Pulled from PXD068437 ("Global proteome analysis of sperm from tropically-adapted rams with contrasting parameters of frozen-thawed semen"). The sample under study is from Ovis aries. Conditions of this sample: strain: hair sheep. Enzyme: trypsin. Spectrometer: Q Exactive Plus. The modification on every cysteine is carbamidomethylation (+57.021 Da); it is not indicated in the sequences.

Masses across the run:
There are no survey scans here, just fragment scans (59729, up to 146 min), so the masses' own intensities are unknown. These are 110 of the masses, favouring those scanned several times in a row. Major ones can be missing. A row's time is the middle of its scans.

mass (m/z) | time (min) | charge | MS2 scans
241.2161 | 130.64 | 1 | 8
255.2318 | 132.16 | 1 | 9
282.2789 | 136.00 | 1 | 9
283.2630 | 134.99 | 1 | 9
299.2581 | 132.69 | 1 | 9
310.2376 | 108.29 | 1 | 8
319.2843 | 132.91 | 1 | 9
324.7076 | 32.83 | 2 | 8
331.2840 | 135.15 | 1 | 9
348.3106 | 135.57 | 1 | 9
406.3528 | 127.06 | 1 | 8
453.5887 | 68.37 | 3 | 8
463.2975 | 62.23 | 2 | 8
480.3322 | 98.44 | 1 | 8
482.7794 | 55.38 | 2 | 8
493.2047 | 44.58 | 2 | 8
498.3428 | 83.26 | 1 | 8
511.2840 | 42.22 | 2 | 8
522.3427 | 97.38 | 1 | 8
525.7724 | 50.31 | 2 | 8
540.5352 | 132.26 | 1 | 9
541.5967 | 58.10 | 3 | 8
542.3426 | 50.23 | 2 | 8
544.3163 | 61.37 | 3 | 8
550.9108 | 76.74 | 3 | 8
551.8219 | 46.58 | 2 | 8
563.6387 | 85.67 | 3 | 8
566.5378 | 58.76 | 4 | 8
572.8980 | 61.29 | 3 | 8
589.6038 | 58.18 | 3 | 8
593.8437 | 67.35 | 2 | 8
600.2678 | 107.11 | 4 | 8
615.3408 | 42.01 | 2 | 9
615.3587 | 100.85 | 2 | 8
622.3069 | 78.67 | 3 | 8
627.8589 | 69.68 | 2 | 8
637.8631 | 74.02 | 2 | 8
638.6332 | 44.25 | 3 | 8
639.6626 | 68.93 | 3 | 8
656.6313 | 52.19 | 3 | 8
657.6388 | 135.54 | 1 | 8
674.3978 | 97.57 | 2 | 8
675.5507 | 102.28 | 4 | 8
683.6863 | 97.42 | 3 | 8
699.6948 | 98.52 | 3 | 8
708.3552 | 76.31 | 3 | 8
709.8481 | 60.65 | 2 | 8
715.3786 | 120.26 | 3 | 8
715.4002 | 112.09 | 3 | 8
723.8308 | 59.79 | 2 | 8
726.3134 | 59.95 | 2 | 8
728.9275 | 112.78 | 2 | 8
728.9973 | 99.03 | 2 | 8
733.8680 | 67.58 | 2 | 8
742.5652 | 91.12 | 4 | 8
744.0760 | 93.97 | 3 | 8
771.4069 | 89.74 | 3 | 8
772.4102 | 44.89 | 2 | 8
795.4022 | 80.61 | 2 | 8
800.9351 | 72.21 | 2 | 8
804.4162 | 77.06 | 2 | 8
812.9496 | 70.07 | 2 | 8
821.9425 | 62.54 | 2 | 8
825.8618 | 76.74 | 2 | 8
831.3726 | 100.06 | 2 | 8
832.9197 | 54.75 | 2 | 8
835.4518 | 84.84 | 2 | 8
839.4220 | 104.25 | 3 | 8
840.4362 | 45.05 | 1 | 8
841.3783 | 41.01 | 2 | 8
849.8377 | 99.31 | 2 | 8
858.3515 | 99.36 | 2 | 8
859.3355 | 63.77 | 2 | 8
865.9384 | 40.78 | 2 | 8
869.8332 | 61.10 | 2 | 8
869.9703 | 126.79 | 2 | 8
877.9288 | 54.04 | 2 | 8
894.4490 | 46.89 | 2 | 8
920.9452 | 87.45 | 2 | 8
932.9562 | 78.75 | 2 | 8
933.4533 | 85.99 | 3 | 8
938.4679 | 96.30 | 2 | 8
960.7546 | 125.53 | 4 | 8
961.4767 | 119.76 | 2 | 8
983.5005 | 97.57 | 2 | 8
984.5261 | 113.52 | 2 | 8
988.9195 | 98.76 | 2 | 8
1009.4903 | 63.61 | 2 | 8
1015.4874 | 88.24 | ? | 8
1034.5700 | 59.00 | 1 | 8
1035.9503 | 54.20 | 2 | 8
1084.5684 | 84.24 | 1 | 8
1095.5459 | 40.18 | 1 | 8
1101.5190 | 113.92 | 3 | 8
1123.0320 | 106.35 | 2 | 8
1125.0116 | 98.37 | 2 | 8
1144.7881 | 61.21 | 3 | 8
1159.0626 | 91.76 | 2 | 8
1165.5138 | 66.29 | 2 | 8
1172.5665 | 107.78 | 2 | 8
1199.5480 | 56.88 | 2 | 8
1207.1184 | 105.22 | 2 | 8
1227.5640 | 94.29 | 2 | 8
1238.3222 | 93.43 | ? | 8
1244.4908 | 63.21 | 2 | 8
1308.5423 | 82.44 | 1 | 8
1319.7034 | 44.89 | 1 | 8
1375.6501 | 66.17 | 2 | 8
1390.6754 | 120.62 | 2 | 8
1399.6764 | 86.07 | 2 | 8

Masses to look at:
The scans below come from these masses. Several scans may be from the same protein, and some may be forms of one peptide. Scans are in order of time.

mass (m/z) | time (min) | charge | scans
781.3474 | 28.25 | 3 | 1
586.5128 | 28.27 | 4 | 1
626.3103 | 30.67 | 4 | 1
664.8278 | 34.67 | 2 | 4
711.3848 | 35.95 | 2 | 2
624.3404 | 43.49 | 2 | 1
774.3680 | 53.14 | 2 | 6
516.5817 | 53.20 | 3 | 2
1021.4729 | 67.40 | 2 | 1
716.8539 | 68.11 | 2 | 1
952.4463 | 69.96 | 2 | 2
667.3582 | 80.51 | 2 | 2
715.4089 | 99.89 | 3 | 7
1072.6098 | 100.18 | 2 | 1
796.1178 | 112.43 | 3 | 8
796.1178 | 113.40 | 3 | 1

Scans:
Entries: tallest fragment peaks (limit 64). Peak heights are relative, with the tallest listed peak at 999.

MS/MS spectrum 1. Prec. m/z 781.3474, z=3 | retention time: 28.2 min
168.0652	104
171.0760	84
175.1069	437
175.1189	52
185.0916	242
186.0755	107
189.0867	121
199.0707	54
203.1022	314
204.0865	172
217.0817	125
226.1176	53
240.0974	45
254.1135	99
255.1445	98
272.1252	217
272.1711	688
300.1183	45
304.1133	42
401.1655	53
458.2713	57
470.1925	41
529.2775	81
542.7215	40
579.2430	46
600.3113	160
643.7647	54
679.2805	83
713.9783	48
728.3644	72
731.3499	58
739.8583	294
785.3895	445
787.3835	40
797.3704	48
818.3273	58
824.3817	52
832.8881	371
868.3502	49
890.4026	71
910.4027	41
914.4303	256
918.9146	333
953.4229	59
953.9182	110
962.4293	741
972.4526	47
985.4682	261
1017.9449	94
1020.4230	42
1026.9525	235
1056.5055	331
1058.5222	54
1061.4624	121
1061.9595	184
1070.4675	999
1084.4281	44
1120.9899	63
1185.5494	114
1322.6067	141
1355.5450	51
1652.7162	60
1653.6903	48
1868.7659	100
Fragment assignments:
175.1189  y1+ +R
272.1711  y2+ +P
529.2775  y4+ +QE
600.3113  y5+ +A
728.3644  y6+ +Q
785.3895  y7+ +G
914.4303  y8+ +E
985.4682  y9+ +A
1056.5055  y10+ +A
1185.5494  y11+ +E
1322.6067  y12+ +H
739.8583  y13++ +R
797.3704  y14++ +D
832.8881  y15++ +A
890.4026  y16++ +D
918.9146  y17++ +G
962.4293  y18++ +S
1026.9525  y19++ +E
1070.4675  y20++ +S
713.9783  y20+++
1120.9899  y21++ +T
203.1022  b2+ +TT
1020.4230  b10+
579.2430  b11++ +H
643.7647  b12++ +E
679.2805  b13++ +A
255.1445  y2-NH3+
731.3499  y13-NH3++
824.3817  y15-NH3++
910.4027  y17-NH3++
953.4229  y18-H2O++
953.9182  y18-NH3++
1017.9449  y19-H2O++
1061.4624  y20-H2O++
1061.9595  y20-NH3++
185.0916  b2-H2O+
272.1252  b3-H2O+
401.1655  b4-H2O+
175.1069  a2+
171.0760  internal TS-H2O
189.0867  internal TS
199.0707  internal SE-H2O
217.0817  internal SE
304.1133  internal SES
Likeliest peptide: TTSESGDADRHEAAEGQAQEPR
P(correct): 99%
Lower-ranked matches: none
From: Testis-expressed protein 44 (JEQ12_009943, A0A836AE77)

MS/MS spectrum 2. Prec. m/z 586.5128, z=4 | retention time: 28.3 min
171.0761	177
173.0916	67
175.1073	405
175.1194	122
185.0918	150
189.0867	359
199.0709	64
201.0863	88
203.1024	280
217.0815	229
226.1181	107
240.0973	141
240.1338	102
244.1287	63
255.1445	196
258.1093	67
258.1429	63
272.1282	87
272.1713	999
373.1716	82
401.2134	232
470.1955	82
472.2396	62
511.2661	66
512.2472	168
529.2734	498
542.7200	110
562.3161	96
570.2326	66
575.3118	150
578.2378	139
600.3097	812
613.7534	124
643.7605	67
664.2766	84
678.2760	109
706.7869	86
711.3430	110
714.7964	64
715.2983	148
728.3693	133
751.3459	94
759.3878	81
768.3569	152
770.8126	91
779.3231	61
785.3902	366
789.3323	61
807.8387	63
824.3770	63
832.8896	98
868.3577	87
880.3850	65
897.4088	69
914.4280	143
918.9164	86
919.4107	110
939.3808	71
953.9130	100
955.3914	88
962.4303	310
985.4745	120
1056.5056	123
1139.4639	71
Fragment assignments:
175.1194  y1+ +R
272.1713  y2+ +P
401.2134  y3+ +E
529.2734  y4+ +Q
600.3097  y5+ +A
728.3693  y6+ +Q
785.3902  y7+ +G
914.4280  y8+ +E
985.4745  y9+ +A
1056.5056  y10+ +A
832.8896  y15++
918.9164  y17++ +GD
962.4303  y18++ +S
203.1024  b2+ +TT
643.7605  b12++
714.7964  b14++ +AA
779.3231  b15++ +E
807.8387  b16++ +G
255.1445  y2-NH3+
511.2661  y4-H2O+
512.2472  y4-NH3+
711.3430  y6-NH3+
768.3569  y7-NH3+
897.4088  y8-NH3+
824.3770  y15-NH3++
953.9130  y18-NH3++
185.0918  b2-H2O+
1139.4639  b11-H2O+
570.2326  b11-H2O++
770.8126  b15-NH3++
175.1073  a2+
171.0761  internal TS-H2O
173.0916  internal EA-CO
189.0867  internal TS
199.0709  internal SE-H2O
201.0863  internal EA
217.0815  internal SE
240.0973  internal QE-H2O
258.1093  internal QE
715.2983  b14++ 13C
919.4107  y17++ 13C
Likeliest peptide: TTSESGDADRHEAAEGQAQEPR with an M+1 precursor
P(correct): 99%
Lower-ranked matches: none
From: Testis-expressed protein 44 (JEQ12_009943, A0A836AE77)

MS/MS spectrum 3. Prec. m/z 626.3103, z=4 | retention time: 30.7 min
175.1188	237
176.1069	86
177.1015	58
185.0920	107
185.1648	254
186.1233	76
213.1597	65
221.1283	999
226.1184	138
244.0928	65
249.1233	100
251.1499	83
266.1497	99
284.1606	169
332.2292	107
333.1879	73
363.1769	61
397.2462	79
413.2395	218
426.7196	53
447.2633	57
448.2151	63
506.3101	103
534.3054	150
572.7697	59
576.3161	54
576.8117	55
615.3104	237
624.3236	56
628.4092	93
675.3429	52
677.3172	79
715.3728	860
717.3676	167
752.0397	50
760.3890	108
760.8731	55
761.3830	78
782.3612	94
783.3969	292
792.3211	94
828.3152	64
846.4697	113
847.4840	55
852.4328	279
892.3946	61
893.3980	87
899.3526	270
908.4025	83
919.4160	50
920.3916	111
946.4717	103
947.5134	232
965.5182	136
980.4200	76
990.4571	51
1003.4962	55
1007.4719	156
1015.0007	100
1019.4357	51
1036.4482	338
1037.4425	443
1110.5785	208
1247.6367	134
Fragment assignments:
332.2292  y3+ +GKK
846.4697  y8+
947.5134  y9+ +T
1110.5785  y10+ +Y
1247.6367  y11+ +H
624.3236  y11++
946.4717  y17++
1015.0007  y18++ +H
752.0397  y20+++ +PQ
249.1233  b2+ +TF
221.1283  a2+
363.1769  internal PQH
Likeliest peptide: TFPQHGQTCVVHYTGTLQDGKK
P(correct): 90%
Lower-ranked matches: none
From: Uncharacterized protein (A0AC11EW10)
Probable co-eluting peptide: VIGSGCNLDSAR, charge 2, m/z 624.80; its peaks: y1+ 175.1188, b2+ 213.1597, y3+ 333.1879, y4+ 448.2151, y6+ 675.3429, y8+ 892.3946, y10+ 1036.4482

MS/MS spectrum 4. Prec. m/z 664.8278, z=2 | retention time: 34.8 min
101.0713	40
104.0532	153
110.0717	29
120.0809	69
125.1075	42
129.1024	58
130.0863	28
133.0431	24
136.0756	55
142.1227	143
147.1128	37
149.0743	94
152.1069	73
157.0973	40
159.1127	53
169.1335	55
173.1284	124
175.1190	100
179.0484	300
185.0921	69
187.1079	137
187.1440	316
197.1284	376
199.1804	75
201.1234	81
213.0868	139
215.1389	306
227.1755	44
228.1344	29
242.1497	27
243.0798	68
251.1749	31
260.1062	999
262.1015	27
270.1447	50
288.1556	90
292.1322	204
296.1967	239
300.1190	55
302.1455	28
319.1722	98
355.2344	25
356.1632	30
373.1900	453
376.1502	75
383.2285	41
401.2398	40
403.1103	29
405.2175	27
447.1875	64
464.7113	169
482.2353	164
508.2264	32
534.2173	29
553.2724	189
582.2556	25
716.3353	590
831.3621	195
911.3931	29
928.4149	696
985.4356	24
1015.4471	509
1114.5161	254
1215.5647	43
Fragment assignments:
175.1190  y1+ +R
319.1722  y3+ +GS
482.2353  y4+ +Y
553.2724  y5+ +A
716.3353  y6+ +Y
831.3621  y7+ +D
928.4149  y8+ +P
464.7113  y8++
1015.4471  y9+ +S
508.2264  y9++
1114.5161  y10+ +V
1215.5647  y11+ +T
215.1389  b2+ +LT
401.2398  b4+ +VS
302.1455  y3-NH3+
911.3931  y8-NH3+
197.1284  b2-H2O+
296.1967  b3-H2O+
383.2285  b4-H2O+
187.1440  a2+
157.0973  internal SP-CO
159.1127  internal VS-CO
173.1284  internal TV-CO
185.0921  internal SP
187.1079  internal VS
201.1234  internal TV
213.0868  internal PD
270.1447  internal TVS-H2O
288.1556  internal TVS
300.1190  internal SPD
376.1502  internal PDY
447.1875  internal PDYA
136.0756  immonium Y
Likeliest peptide: LTVSPDYAYGSR
P(correct): 99%
Lower-ranked matches: none
From: Uncharacterized protein (A0AC11EW10)

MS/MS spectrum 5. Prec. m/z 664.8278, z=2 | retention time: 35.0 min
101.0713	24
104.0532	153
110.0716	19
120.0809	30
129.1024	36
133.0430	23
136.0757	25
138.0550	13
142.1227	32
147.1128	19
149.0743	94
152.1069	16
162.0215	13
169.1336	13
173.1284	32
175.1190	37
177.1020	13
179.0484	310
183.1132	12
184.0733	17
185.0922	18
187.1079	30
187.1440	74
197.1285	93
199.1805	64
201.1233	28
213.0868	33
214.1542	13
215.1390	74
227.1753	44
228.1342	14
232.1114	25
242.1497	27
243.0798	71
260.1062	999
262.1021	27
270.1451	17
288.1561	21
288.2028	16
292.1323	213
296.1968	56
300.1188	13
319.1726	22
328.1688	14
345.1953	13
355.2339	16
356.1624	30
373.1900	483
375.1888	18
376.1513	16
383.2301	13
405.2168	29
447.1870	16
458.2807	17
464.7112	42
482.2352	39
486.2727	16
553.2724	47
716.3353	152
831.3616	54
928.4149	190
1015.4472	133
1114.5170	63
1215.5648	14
Same precursor as scan 4 and at about the same time. Shared peaks include that scan's y5+, y6+, y7+, y8+, y8++, y9+, y10+ and y11+.
Fragment assignments:
175.1190  y1+ +R
319.1726  y3+ +GS
482.2352  y4+ +Y
553.2724  y5+ +A
716.3353  y6+ +Y
831.3616  y7+ +D
928.4149  y8+ +P
464.7112  y8++
1015.4472  y9+ +S
1114.5170  y10+ +V
1215.5648  y11+ +T
215.1390  b2+ +LT
197.1285  b2-H2O+
296.1968  b3-H2O+
383.2301  b4-H2O+
187.1440  a2+
270.1451  internal TVS-H2O
288.1561  internal TVS
300.1188  internal SPD
376.1513  internal PDY
447.1870  internal PDYA
136.0757  immonium Y
Likeliest peptide: LTVSPDYAYGSR
P(correct): 99%
Lower-ranked matches: none
From: Uncharacterized protein (A0AC11EW10)

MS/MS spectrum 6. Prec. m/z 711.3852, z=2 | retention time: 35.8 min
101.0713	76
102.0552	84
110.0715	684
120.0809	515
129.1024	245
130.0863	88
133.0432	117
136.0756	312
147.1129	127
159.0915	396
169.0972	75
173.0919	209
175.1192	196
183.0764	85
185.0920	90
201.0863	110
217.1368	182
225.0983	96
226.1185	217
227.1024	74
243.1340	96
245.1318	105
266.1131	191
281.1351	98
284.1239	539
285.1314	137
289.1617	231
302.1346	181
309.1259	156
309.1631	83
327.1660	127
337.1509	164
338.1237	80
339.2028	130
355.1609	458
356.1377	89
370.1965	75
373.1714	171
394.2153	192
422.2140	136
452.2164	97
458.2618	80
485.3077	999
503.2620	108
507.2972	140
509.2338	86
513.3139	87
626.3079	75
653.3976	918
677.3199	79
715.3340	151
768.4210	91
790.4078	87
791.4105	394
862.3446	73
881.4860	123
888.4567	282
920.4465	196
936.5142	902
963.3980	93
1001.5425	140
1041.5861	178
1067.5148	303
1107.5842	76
Fragment assignments:
147.1129  y1+ +K
485.3077  y5+
653.3976  y7+ +PA
768.4210  y8+ +D
936.5142  y10+ +PA
201.0863  b2+ +EA
302.1346  b3+ +T
373.1714  b4+ +A
129.1024  y1-H2O+
130.0863  y1-NH3+
183.0764  b2-H2O+
284.1239  b3-H2O+
355.1609  b4-H2O+
102.0552  a1+
173.0919  a2+
226.1185  internal APG
339.2028  internal PGAL
452.2164  internal PADPA
Likeliest peptide: EATALPADPAPGALK
P(correct): 99%
Lower-ranked matches: none
From: Testis-expressed protein 44 (JEQ12_009943, A0A836AE77)

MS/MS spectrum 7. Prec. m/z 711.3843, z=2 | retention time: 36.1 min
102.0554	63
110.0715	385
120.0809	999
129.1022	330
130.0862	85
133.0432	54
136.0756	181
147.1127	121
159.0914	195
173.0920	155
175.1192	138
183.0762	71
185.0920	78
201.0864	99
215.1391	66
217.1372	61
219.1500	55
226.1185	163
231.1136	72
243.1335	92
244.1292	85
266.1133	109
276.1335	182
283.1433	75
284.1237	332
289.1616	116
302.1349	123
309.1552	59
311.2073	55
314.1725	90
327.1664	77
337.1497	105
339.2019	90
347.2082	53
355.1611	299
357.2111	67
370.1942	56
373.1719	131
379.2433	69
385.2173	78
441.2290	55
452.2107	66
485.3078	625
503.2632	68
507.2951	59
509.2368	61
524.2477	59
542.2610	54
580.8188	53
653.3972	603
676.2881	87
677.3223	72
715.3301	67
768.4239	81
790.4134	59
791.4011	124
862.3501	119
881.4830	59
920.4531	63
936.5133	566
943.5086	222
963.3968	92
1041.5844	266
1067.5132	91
Same precursor as scan 6 and at about the same time. Recurring here: that scan's b2+, b3+, b4+, y1+, y5+, y7+, y8+ and y10+.
Fragment assignments:
147.1127  y1+ +K
485.3078  y5+
653.3972  y7+ +PA
768.4239  y8+ +D
936.5133  y10+ +PA
201.0864  b2+ +EA
302.1349  b3+ +T
373.1719  b4+ +A
129.1022  y1-H2O+
130.0862  y1-NH3+
183.0762  b2-H2O+
284.1237  b3-H2O+
355.1611  b4-H2O+
102.0554  a1+
173.0920  a2+
226.1185  internal APG
244.1292  internal ATA
339.2019  internal PGAL
357.2111  internal ATAL
452.2107  internal PADPA
507.2951  internal PAPGAL
Likeliest peptide: EATALPADPAPGALK
P(correct): 99%
Lower-ranked matches: none
From: Testis-expressed protein 44 (JEQ12_009943, A0A836AE77)

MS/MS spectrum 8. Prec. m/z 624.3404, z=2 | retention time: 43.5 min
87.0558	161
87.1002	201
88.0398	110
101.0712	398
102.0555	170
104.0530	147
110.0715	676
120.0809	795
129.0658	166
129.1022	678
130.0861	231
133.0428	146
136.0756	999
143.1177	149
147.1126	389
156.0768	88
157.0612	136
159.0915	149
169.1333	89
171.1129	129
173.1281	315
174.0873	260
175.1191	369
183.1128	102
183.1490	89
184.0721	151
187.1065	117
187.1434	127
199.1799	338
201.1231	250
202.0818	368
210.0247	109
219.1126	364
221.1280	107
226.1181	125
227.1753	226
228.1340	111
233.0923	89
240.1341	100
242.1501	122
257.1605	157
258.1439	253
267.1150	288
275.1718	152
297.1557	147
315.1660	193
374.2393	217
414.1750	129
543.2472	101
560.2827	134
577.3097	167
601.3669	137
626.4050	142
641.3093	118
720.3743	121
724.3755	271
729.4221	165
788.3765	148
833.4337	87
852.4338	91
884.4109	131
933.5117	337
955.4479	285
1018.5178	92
Fragment assignments:
147.1126  y1+ +K
275.1718  y2+ +Q
374.2393  y3+ +V
601.3669  y5+ +NL
729.4221  y6+ +Q
933.5117  y8+ +GF
202.0818  b2+ +NS
315.1660  b3+ +L
129.1022  y1-H2O+
130.0861  y1-NH3+
257.1605  y2-H2O+
258.1439  y2-NH3+
184.0721  b2-H2O+
297.1557  b3-H2O+
87.0558  a1+
174.0873  a2+
101.0712  immonium Q
120.0809  immonium F
Likeliest peptide: NSLGFQNLVQK
P(correct): 99%
Lower-ranked matches: none
From: Testis-expressed protein 44 (JEQ12_009943, A0A836AE77)

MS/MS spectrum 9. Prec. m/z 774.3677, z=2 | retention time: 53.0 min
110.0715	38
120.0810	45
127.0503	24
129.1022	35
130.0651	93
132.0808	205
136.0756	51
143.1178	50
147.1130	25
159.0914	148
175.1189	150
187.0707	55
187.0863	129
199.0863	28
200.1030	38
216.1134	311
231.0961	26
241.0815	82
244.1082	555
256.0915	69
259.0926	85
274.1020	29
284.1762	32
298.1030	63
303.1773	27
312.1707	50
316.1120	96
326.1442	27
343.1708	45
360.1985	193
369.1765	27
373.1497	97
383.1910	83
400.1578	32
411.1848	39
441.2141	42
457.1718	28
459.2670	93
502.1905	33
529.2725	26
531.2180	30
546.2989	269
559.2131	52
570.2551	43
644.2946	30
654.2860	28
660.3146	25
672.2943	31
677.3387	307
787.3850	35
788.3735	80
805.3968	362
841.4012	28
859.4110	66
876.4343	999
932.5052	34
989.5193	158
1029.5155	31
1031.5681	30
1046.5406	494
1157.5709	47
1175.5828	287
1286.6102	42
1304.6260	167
Fragment assignments:
175.1189  y1+ +R
303.1773  y2+ +Q
360.1985  y3+ +G
459.2670  y4+ +V
546.2989  y5+ +S
677.3387  y6+ +M
805.3968  y7+ +Q
876.4343  y8+ +A
989.5193  y9+ +I
1046.5406  y10+ +G
1175.5828  y11+ +E
1304.6260  y12+ +E
244.1082  b2+ +GW
373.1497  b3+ +E
502.1905  b4+ +E
559.2131  b5+ +G
672.2943  b6+ +I
343.1708  y3-NH3+
529.2725  y5-NH3+
660.3146  y6-NH3+
787.3850  y7-H2O+
788.3735  y7-NH3+
859.4110  y8-NH3+
1029.5155  y10-NH3+
1157.5709  y11-H2O+
1286.6102  y12-H2O+
654.2860  b6-H2O+
216.1134  a2+
531.2180  a5+
187.0707  internal EG
200.1030  internal AQ
231.0961  internal EE-CO
241.0815  internal EE-H2O
259.0926  internal EE
298.1030  internal EEG-H2O
316.1120  internal EEG
159.0914  immonium W
Likeliest peptide: GWEEGIAQMSVGQR
P(correct): 99%
Lower-ranked matches: none
From: Uncharacterized protein (A0AC11EW10)

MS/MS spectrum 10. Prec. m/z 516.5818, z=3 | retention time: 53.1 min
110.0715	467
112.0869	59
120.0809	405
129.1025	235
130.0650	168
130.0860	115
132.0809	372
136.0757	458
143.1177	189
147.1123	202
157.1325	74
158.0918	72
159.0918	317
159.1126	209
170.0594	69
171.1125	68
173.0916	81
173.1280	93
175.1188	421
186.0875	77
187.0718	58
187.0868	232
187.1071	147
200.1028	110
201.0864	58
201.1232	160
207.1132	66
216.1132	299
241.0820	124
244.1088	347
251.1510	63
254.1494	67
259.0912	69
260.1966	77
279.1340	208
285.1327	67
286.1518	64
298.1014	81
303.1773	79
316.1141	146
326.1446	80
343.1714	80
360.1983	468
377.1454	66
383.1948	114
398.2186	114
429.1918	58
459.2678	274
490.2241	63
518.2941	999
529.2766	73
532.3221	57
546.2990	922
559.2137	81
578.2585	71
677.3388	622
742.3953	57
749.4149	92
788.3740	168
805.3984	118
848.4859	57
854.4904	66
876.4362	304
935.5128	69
Same neutral mass as scan 9, at another charge and at about the same time. Shared peaks include scan 9's y1+, y2+, y3+, y4+, y5+, y6+, y7+ and y8+.
Fragment assignments:
175.1188  y1+ +R
303.1773  y2+ +Q
360.1983  y3+ +G
459.2678  y4+ +V
546.2990  y5+ +S
677.3388  y6+ +M
805.3984  y7+ +Q
876.4362  y8+ +A
244.1088  b2+ +GW
559.2137  b5+ +EEG
158.0918  y1-NH3+
286.1518  y2-NH3+
343.1714  y3-NH3+
529.2766  y5-NH3+
788.3740  y7-NH3+
216.1132  a2+
143.1177  internal GI-CO
159.1126  internal SV-CO
171.1125  internal GI
186.0875  internal GQ
187.0718  internal EG
187.1071  internal SV
200.1028  internal AQ
241.0820  internal EE-H2O
259.0912  internal EE
298.1014  internal EEG-H2O
316.1141  internal EEG
112.0869  immonium R-NH3
159.0918  immonium W
Likeliest peptide: GWEEGIAQMSVGQR
P(correct): 99%
Lower-ranked matches: none
From: Uncharacterized protein (A0AC11EW10)

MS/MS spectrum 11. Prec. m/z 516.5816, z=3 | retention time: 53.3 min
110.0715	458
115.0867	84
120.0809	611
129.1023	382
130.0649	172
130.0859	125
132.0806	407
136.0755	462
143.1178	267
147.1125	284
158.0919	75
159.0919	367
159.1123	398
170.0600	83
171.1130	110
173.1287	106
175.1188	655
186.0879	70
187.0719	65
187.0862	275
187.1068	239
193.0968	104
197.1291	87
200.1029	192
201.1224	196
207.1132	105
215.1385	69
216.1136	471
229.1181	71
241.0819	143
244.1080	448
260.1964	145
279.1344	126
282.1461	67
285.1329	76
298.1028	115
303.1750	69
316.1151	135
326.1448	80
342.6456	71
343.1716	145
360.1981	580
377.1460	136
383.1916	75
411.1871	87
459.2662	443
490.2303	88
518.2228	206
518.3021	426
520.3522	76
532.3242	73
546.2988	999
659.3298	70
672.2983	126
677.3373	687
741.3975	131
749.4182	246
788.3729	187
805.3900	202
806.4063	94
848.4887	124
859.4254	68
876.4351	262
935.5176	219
The same precursor as scan 10 and at about the same time. The peaks in common include that scan's y1+, y2+, y3+, y4+, y5+, y6+, y7+ and y8+.
Fragment assignments:
175.1188  y1+ +R
303.1750  y2+ +Q
360.1981  y3+ +G
459.2662  y4+ +V
546.2988  y5+ +S
677.3373  y6+ +M
805.3900  y7+ +Q
876.4351  y8+ +A
244.1080  b2+ +GW
672.2983  b6+
158.0919  y1-NH3+
343.1716  y3-NH3+
659.3298  y6-H2O+
788.3729  y7-NH3+
216.1136  a2+
143.1178  internal GI-CO
159.1123  internal SV-CO
171.1130  internal GI
186.0879  internal GQ
187.0719  internal EG
187.1068  internal SV
200.1029  internal AQ
298.1028  internal EEG-H2O
316.1151  internal EEG
159.0919  immonium W
Likeliest peptide: GWEEGIAQMSVGQR
P(correct): 99%
Lower-ranked matches: none
From: Uncharacterized protein (A0AC11EW10)

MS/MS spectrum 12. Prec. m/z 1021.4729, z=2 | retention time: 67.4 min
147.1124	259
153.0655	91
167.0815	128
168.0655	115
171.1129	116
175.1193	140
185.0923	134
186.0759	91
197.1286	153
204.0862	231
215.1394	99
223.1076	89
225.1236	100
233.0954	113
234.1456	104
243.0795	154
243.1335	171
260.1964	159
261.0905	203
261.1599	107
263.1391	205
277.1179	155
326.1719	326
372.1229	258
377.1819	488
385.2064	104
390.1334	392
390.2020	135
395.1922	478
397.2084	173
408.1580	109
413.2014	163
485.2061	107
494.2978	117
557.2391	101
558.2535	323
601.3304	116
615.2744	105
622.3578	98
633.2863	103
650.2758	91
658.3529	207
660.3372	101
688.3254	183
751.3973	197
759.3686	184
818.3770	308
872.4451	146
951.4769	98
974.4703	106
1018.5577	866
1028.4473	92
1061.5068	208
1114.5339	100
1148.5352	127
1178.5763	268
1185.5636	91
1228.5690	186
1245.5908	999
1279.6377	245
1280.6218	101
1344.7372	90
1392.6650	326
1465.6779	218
Fragment assignments:
147.1124  y1+ +K
601.3304  y6+
658.3529  y7+ +G
818.3770  y8+ +C
974.4703  y10+ +GV
1061.5068  y11+ +S
1148.5352  y12+ +S
1245.5908  y13+ +P
1392.6650  y14+ +F
261.0905  b2+ +EM
390.1334  b3+ +E
1228.5690  y13-NH3+
688.3254  y14-NH3++
243.0795  b2-H2O+
372.1229  b3-H2O+
485.2061  b4-H2O+
233.0954  a2+
390.2020  internal ELF
Likeliest peptide: EMELFFPSSGVCGPANTAK
P(correct): 99%
Lower-ranked matches: none
From: Nucleoside diphosphate kinase homolog 7 (JEQ12_003652, A0A836CX26)

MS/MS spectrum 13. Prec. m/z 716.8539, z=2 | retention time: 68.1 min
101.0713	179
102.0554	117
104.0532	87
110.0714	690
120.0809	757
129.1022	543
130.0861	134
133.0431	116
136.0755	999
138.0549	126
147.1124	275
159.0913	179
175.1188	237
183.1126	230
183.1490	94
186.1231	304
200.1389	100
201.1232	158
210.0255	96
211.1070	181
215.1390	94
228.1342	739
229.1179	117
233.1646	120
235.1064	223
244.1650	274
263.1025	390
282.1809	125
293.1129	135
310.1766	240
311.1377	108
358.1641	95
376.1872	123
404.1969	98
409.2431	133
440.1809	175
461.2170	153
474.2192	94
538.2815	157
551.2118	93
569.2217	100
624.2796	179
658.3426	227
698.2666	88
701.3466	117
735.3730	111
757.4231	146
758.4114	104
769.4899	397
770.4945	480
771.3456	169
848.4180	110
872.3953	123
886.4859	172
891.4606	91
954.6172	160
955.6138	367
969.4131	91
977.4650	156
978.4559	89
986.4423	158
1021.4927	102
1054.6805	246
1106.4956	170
Fragment assignments:
147.1124  y1+ +K
310.1766  y2+ +Y
409.2431  y3+ +V
538.2815  y4+ +E
701.3466  y5+ +Y
848.4180  y6+ +F
977.4650  y7+ +E
1106.4956  y8+ +E
228.1342  b2+ +IN
129.1022  y1-H2O+
130.0861  y1-NH3+
211.1070  b2-NH3+
200.1389  a2+
440.1809  internal EFY
569.2217  internal EEFY
102.0554  immonium E
120.0809  immonium F
136.0755  immonium Y
Likeliest peptide: INVEEFYEVYK
P(correct): 99%
Lower-ranked matches: none
From: Nucleoside diphosphate kinase homolog 7 (JEQ12_003652, A0A836CX26)
Probable co-eluting peptide: TDKELAVQYLNTFYGCPK, charge 3, m/z 716.36; its peaks: y2+ 244.1650, y3+ 404.1969, y4+ 461.2170, b4+ 474.2192, y5+ 624.2796, b6+ 658.3426, y6+ 771.3456, y7+ 872.3953, y8+ 986.4423

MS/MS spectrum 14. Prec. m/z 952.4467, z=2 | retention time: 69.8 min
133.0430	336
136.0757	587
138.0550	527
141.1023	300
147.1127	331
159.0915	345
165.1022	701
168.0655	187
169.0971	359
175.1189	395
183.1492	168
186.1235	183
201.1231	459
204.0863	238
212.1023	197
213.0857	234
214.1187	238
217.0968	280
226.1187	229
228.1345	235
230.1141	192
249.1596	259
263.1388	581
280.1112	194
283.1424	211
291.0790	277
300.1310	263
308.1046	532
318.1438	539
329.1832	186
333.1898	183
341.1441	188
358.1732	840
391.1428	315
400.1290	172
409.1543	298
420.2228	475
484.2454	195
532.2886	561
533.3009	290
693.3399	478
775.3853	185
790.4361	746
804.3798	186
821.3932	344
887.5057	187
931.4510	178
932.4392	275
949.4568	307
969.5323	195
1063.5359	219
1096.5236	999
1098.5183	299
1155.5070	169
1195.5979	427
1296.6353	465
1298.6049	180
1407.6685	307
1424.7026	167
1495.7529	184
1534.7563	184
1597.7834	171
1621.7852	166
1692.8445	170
Fragment assignments:
147.1127  y1+ +K
333.1898  y2+ +W
420.2228  y3+ +S
533.3009  y4+ +L
693.3399  y5+ +C
821.3932  y6+ +Q
949.4568  y7+ +Q
1096.5236  y8+ +F
1195.5979  y9+ +V
1296.6353  y10+ +T
1424.7026  y11+ +Q
1495.7529  y12+ +A
308.1046  b2+ +FC
409.1543  b3+ +T
804.3798  y6-NH3+
931.4510  y7-H2O+
932.4392  y7-NH3+
1407.6685  y11-NH3+
391.1428  b3-H2O+
280.1112  a2+
329.1832  internal QTV
133.0430  immonium C(cam)
159.0915  immonium W
Likeliest peptide: FCTAQTVFQQCLSWK
P(correct): 99%
Lower-ranked matches: none
From: Leucine-rich colipase-like protein 1 (JEQ12_007201, A0A836A1S0)

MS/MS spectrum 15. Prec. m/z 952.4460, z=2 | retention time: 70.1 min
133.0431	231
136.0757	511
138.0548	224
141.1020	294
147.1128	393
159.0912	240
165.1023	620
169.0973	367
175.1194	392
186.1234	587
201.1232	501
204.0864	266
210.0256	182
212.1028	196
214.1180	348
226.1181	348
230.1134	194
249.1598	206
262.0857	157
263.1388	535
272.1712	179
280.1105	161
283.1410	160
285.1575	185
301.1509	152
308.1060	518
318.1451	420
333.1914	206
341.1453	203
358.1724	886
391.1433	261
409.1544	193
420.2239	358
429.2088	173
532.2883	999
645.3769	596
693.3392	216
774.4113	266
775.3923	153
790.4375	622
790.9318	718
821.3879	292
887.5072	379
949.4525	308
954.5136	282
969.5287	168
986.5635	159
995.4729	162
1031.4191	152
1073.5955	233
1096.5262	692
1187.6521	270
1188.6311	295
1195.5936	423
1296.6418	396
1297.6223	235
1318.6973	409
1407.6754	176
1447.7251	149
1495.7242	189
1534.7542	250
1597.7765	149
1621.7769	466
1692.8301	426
The same precursor as scan 14 and at about the same time. Recurring here: scan 14's y2+, y3+, y5+, y7+, y8+, y9+, y10+ and y12+.
Fragment assignments:
147.1128  y1+ +K
333.1914  y2+ +W
420.2239  y3+ +S
693.3392  y5+ +CL
949.4525  y7+ +QQ
1096.5262  y8+ +F
1195.5936  y9+ +V
1296.6418  y10+ +T
1495.7242  y12+ +AQ
308.1060  b2+ +FC
409.1544  b3+ +T
1407.6754  y11-NH3+
391.1433  b3-H2O+
280.1105  a2+
283.1410  internal TAQ-H2O
301.1509  internal TAQ
133.0431  immonium C(cam)
159.0912  immonium W
Likeliest peptide: FCTAQTVFQQCLSWK
P(correct): 99%
Lower-ranked matches: none
From: Leucine-rich colipase-like protein 1 (JEQ12_007201, A0A836A1S0)

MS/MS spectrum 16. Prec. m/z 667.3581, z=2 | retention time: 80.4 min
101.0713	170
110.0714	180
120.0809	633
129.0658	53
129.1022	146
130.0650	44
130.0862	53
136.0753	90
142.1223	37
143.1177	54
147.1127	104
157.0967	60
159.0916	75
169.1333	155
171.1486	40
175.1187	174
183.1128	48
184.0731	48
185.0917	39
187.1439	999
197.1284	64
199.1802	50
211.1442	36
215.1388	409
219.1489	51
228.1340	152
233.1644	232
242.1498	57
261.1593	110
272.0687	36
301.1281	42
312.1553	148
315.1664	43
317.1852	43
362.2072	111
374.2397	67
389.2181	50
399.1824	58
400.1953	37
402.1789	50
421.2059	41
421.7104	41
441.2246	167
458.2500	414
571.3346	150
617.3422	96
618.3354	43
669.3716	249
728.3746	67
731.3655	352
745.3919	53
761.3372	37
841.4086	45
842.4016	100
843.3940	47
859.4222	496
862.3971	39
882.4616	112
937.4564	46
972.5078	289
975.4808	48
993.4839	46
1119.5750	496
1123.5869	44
Fragment assignments:
175.1187  y1+ +R
458.2500  y3+ +PW
571.3346  y4+ +L
731.3655  y5+ +C
859.4222  y6+ +Q
972.5078  y7+ +L
1119.5750  y8+ +F
215.1388  b2+ +TI
362.2072  b3+ +F
441.2246  y3-NH3+
842.4016  y6-NH3+
197.1284  b2-H2O+
187.1439  a2+
211.1442  internal LP
233.1644  internal IF-CO
242.1498  internal LQ
261.1593  internal IF
389.2181  internal FLQ
402.1789  internal LQC
101.0713  immonium Q
120.0809  immonium F
159.0916  immonium W
Likeliest peptide: TIFLQCLPWR
P(correct): 99%
Lower-ranked matches: none
From: Leucine-rich colipase-like protein 1 (JEQ12_007201, A0A836A1S0)

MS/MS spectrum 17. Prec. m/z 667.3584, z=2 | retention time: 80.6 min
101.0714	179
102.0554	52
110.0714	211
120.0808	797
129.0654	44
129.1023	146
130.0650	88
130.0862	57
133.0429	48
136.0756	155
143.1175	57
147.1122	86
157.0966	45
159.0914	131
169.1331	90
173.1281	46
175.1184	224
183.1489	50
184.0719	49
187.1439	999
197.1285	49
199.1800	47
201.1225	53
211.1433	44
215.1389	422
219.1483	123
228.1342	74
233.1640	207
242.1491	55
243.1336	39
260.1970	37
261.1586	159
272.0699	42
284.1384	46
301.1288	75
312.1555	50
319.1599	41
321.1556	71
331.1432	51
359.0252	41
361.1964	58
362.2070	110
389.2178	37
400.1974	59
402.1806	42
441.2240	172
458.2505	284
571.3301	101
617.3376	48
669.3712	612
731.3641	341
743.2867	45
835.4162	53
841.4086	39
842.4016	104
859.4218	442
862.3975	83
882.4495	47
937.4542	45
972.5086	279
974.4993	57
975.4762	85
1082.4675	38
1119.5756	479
Same precursor as scan 16 and at about the same time. Recurring here: scan 16's b3+, y1+, y3+, y4+, y5+, y6+, y7+ and y8+.
Fragment assignments:
175.1184  y1+ +R
361.1964  y2+ +W
458.2505  y3+ +P
571.3301  y4+ +L
731.3641  y5+ +C
859.4218  y6+ +Q
972.5086  y7+ +L
1119.5756  y8+ +F
215.1389  b2+ +TI
362.2070  b3+ +F
441.2240  y3-NH3+
842.4016  y6-NH3+
197.1285  b2-H2O+
187.1439  a2+
183.1489  internal LP-CO
211.1433  internal LP
233.1640  internal IF-CO
242.1491  internal LQ
261.1586  internal IF
284.1384  internal PW
389.2178  internal FLQ
402.1806  internal LQC
101.0714  immonium Q
120.0808  immonium F
133.0429  immonium C(cam)
159.0914  immonium W
Likeliest peptide: TIFLQCLPWR
P(correct): 99%
Lower-ranked matches: none
From: Leucine-rich colipase-like protein 1 (JEQ12_007201, A0A836A1S0)

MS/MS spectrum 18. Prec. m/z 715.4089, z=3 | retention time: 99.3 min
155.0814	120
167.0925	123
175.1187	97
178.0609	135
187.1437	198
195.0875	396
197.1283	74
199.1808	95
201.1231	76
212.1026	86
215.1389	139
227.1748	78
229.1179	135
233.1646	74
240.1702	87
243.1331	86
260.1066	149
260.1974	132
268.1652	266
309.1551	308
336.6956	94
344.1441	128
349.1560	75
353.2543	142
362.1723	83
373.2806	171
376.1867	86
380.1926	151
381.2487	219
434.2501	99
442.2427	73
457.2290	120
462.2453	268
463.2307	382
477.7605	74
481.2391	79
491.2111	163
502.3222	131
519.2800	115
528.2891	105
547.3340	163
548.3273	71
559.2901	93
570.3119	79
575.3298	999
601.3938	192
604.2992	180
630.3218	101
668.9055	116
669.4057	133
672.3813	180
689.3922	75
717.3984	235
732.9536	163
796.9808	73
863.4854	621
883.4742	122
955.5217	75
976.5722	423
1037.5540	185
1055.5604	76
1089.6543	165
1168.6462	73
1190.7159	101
Fragment assignments:
260.1974  y2+ +LK
373.2806  y3+ +L
187.1437  y3++
502.3222  y4+ +E
601.3938  y5+ +V
863.4854  y7+ +FD
976.5722  y8+ +I
1089.6543  y9+ +L
195.0875  b2+ +GH
462.2453  b5+ +PGI
575.3298  b6+ +I
672.3813  b7+ +P
336.6956  b7++
883.4742  b9+ +PN
442.2427  b9++
477.7605  b10++ +A
1055.5604  b11+ +T
528.2891  b11++
1168.6462  b12+ +L
1037.5540  b11-H2O+
519.2800  b11-H2O++
167.0925  a2+
434.2501  a5+
547.3340  a6+
155.0814  internal PG
197.1283  internal TL-H2O
199.1808  internal II-CO
201.1231  internal VE-CO
212.1026  internal PN
215.1389  internal TL
227.1748  internal II
229.1179  internal VE
243.1331  internal EL
268.1652  internal PGI
309.1551  internal PPN
344.1441  internal DVE
362.1723  internal FDV
376.1867  internal IFD
380.1926  internal PPNA
381.2487  internal PGII
457.2290  internal DVEL
481.2391  internal PPNAT
491.2111  internal FDVE
Likeliest peptide: GHPGIIPPNATLIFDVELLK
P(correct): 99%
Lower-ranked matches: none
From: Uncharacterized protein (A0AC11EW10)

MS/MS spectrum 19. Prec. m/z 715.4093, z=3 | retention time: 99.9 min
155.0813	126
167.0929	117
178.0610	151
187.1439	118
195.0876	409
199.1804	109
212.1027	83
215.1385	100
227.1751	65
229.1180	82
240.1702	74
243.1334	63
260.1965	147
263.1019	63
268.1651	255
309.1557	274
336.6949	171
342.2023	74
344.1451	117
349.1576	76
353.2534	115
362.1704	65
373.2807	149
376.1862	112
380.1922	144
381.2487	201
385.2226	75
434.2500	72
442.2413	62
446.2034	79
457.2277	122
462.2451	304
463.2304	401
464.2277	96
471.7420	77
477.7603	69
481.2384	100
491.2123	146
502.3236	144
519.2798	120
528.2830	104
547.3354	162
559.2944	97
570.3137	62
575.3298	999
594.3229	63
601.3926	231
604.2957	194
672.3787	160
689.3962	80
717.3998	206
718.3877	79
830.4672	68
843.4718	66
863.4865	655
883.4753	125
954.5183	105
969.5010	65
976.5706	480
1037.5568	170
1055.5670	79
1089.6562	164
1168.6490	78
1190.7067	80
Same precursor as scan 18. The peaks in common include scan 18's y2+, y3+, y3++, y4+, y5+, y7+, y8+ and y9+.
Fragment assignments:
260.1965  y2+ +LK
373.2807  y3+ +L
187.1439  y3++
502.3236  y4+ +E
601.3926  y5+ +V
863.4865  y7+ +FD
976.5706  y8+ +I
1089.6562  y9+ +L
1190.7067  y10+ +T
195.0876  b2+ +GH
349.1576  b4+ +PG
462.2451  b5+ +I
575.3298  b6+ +I
672.3787  b7+ +P
336.6949  b7++
385.2226  b8++ +P
883.4753  b9+ +N
442.2413  b9++
954.5183  b10+ +A
477.7603  b10++
1055.5670  b11+ +T
528.2830  b11++
1168.6490  b12+ +L
1037.5568  b11-H2O+
519.2798  b11-H2O++
167.0929  a2+
434.2500  a5+
547.3354  a6+
155.0813  internal PG
199.1804  internal II-CO
212.1027  internal PN
215.1385  internal TL
227.1751  internal II
229.1180  internal VE
243.1334  internal EL
263.1019  internal FD
268.1651  internal PGI
309.1557  internal PPN
342.2023  internal VEL
344.1451  internal DVE
362.1704  internal FDV
376.1862  internal IFD
380.1922  internal PPNA
381.2487  internal PGII
457.2277  internal DVEL
481.2384  internal PPNAT
491.2123  internal FDVE
594.3229  internal PPNATL
Likeliest peptide: GHPGIIPPNATLIFDVELLK
P(correct): 99%
Lower-ranked matches: none
From: Uncharacterized protein (A0AC11EW10)

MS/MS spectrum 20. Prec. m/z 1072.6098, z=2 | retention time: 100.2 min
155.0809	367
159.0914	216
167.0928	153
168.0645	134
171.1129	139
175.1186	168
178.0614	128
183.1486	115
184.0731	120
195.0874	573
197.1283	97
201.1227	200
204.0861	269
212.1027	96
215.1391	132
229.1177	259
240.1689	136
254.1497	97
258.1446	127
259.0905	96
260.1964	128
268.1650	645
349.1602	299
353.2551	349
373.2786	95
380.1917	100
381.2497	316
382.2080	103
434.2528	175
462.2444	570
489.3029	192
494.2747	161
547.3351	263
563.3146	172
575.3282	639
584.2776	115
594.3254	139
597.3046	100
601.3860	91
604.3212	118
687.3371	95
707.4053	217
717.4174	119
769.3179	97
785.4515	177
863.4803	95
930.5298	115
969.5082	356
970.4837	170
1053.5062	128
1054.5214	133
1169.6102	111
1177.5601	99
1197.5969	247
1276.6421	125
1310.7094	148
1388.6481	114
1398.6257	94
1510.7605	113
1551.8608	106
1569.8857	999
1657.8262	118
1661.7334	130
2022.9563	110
Same neutral mass as scan 18, at another charge. The peaks in common include scan 18's b2+, b5+, b6+, y2+, y3+, y5+ and y7+.
Fragment assignments:
260.1964  y2+ +LK
373.2786  y3+ +L
601.3860  y5+ +VE
863.4803  y7+ +FD
1569.8857  y14+
785.4515  y14++
195.0874  b2+ +GH
349.1602  b4+ +PG
462.2444  b5+ +I
575.3282  b6+ +I
1551.8608  y14-H2O+
167.0928  a2+
434.2528  a5+
547.3351  a6+
268.1650  internal PGI
380.1917  internal PPNA
381.2497  internal PGII
594.3254  internal PPNATL
Likeliest peptide: GHPGIIPPNATLIFDVELLK
P(correct): 90%
Lower-ranked matches: none
From: Uncharacterized protein (A0AC11EW10)

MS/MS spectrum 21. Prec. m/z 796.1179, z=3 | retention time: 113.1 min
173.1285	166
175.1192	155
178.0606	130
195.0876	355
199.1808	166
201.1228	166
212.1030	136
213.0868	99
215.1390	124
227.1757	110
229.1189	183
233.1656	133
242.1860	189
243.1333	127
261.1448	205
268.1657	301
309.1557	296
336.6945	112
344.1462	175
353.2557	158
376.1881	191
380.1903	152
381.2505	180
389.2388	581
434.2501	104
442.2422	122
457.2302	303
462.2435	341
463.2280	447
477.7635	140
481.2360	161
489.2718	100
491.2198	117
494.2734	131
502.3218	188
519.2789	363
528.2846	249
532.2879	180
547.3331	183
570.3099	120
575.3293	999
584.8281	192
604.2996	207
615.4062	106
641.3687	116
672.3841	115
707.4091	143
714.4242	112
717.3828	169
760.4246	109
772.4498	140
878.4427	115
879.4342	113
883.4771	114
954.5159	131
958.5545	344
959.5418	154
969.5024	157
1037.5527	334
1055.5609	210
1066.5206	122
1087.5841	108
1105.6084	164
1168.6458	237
Compared with scan 19, the neutral mass is about 242.13 Da heavier. The peaks in common include scan 19's b7++, b9+, b9++, b10+, b10++, b11+, b11++ and b12+. Moved by the same mass: that scan's y2+ to 502.3218 (y4+ here), y3+ to 615.4062 (y5+ here), y7+ to 1105.6084 (y9+ here).
Fragment assignments:
261.1448  y2+ +LE
389.2388  y3+ +K
502.3218  y4+ +L
615.4062  y5+ +L
1105.6084  y9+
195.0876  b2+ +GH
462.2435  b5+ +PGI
575.3293  b6+ +I
672.3841  b7+ +P
336.6945  b7++
883.4771  b9+ +PN
442.2422  b9++
954.5159  b10+ +A
477.7635  b10++
1055.5609  b11+ +T
528.2846  b11++
1168.6458  b12+ +L
584.8281  b12++
641.3687  b13++ +I
243.1333  y2-H2O+
1037.5527  b11-H2O+
519.2789  b11-H2O++
434.2501  a5+
547.3331  a6+
199.1808  internal II-CO
201.1228  internal VE-CO
212.1030  internal PN
215.1390  internal TL
227.1757  internal II
229.1189  internal VE
242.1860  internal LK
268.1657  internal PGI
309.1557  internal PPN
344.1462  internal DVE
376.1881  internal IFD
380.1903  internal PPNA
381.2505  internal PGII
457.2302  internal DVEL
489.2718  internal LIFD
Likeliest peptide: GHPGIIPPNATLIFDVELLKLE
P(correct): 99%
Lower-ranked matches: none
From: Uncharacterized protein (A0AC11EW10)

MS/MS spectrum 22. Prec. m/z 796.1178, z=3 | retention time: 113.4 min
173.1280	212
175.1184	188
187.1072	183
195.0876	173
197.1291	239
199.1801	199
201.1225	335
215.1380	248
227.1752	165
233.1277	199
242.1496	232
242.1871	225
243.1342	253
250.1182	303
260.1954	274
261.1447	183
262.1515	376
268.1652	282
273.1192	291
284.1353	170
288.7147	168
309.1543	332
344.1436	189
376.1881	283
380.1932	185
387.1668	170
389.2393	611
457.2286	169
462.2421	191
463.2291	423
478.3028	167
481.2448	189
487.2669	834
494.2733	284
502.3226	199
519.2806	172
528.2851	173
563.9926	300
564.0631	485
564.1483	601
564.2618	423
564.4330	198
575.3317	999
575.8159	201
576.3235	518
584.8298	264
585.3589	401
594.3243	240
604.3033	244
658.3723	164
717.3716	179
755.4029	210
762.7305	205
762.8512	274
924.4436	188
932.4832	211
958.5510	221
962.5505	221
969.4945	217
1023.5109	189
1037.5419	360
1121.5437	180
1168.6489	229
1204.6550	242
The same precursor as scan 21 and at about the same time. Shared peaks include scan 21's b5+, b6+, b11++, b12+, b12++, y2+, y3+ and y4+.
Fragment assignments:
261.1447  y2+ +LE
389.2393  y3+ +K
502.3226  y4+ +L
958.5510  y8+
195.0876  b2+ +GH
462.2421  b5+ +PGI
575.3317  b6+ +I
528.2851  b11++
1168.6489  b12+ +L
584.8298  b12++
243.1342  y2-H2O+
1037.5419  b11-H2O+
519.2806  b11-H2O++
575.8159  b12-H2O++
268.1652  internal PGI
309.1543  internal PPN
344.1436  internal DVE
376.1881  internal IFD
380.1932  internal PPNA
457.2286  internal DVEL
594.3243  internal PPNATL
Likeliest peptide: GHPGIIPPNATLIFDVELLKLE
P(correct): 90%
Lower-ranked matches: none
From: Uncharacterized protein (A0AC11EW10)
Probable co-eluting peptide: TGNLNQLIEEFLAK, charge 2, m/z 795.43; its peaks: b3+ 273.1192, y4+ 478.3028, y8+ 962.5505, y10+ 1204.6550

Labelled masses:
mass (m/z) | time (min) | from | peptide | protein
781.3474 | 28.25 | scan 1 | TTSESGDADRHEAAEGQAQEPR | Testis-expressed protein 44 (A0A836AE77)
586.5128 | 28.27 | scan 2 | TTSESGDADRHEAAEGQAQEPR with an M+1 precursor | Testis-expressed protein 44 (A0A836AE77)
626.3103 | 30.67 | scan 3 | TFPQHGQTCVVHYTGTLQDGKK | Uncharacterized protein (A0AC11EW10)
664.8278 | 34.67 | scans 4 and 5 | LTVSPDYAYGSR | Uncharacterized protein (A0AC11EW10)
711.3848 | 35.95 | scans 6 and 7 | EATALPADPAPGALK | Testis-expressed protein 44 (A0A836AE77)
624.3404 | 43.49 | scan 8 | NSLGFQNLVQK | Testis-expressed protein 44 (A0A836AE77)
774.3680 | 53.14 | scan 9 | GWEEGIAQMSVGQR | Uncharacterized protein (A0AC11EW10)
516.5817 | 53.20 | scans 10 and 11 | GWEEGIAQMSVGQR | Uncharacterized protein (A0AC11EW10)
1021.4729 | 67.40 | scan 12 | EMELFFPSSGVCGPANTAK | Nucleoside diphosphate kinase homolog 7 (A0A836CX26)
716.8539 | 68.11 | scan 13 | INVEEFYEVYK | Nucleoside diphosphate kinase homolog 7 (A0A836CX26)
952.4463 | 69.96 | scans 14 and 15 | FCTAQTVFQQCLSWK | Leucine-rich colipase-like protein 1 (A0A836A1S0)
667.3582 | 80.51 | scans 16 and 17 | TIFLQCLPWR | Leucine-rich colipase-like protein 1 (A0A836A1S0)
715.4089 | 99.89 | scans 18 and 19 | GHPGIIPPNATLIFDVELLK | Uncharacterized protein (A0AC11EW10)
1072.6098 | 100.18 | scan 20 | GHPGIIPPNATLIFDVELLK | Uncharacterized protein (A0AC11EW10)
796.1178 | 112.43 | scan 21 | GHPGIIPPNATLIFDVELLKLE | Uncharacterized protein (A0AC11EW10)
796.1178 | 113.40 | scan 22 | GHPGIIPPNATLIFDVELLKLE | Uncharacterized protein (A0AC11EW10)

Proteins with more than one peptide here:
- Scans 1, 2, 6, 7 and 8: 3 peptides of Testis-expressed protein 44 (JEQ12_009943, A0A836AE77). These scans cover residues 67-114 of its 351 residues.
- Scans 3, 4, 5, 9, 10, 11, 18, 19, 20, 21 and 22: 5 peptides of Uncharacterized protein (A0AC11EW10). These scans cover residues 15-36, 59-72 and 75-108 of its 108 residues.
- Scans 12 and 13: 2 peptides of Nucleoside diphosphate kinase homolog 7 (JEQ12_003652, A0A836CX26). These scans cover residues 217-235 and 280-290 of its 377 residues.
- Scans 14, 15, 16 and 17: 2 peptides of Leucine-rich colipase-like protein 1 (JEQ12_007201, A0A836A1S0). These scans cover residues 59-73 and 106-115 of its 264 residues.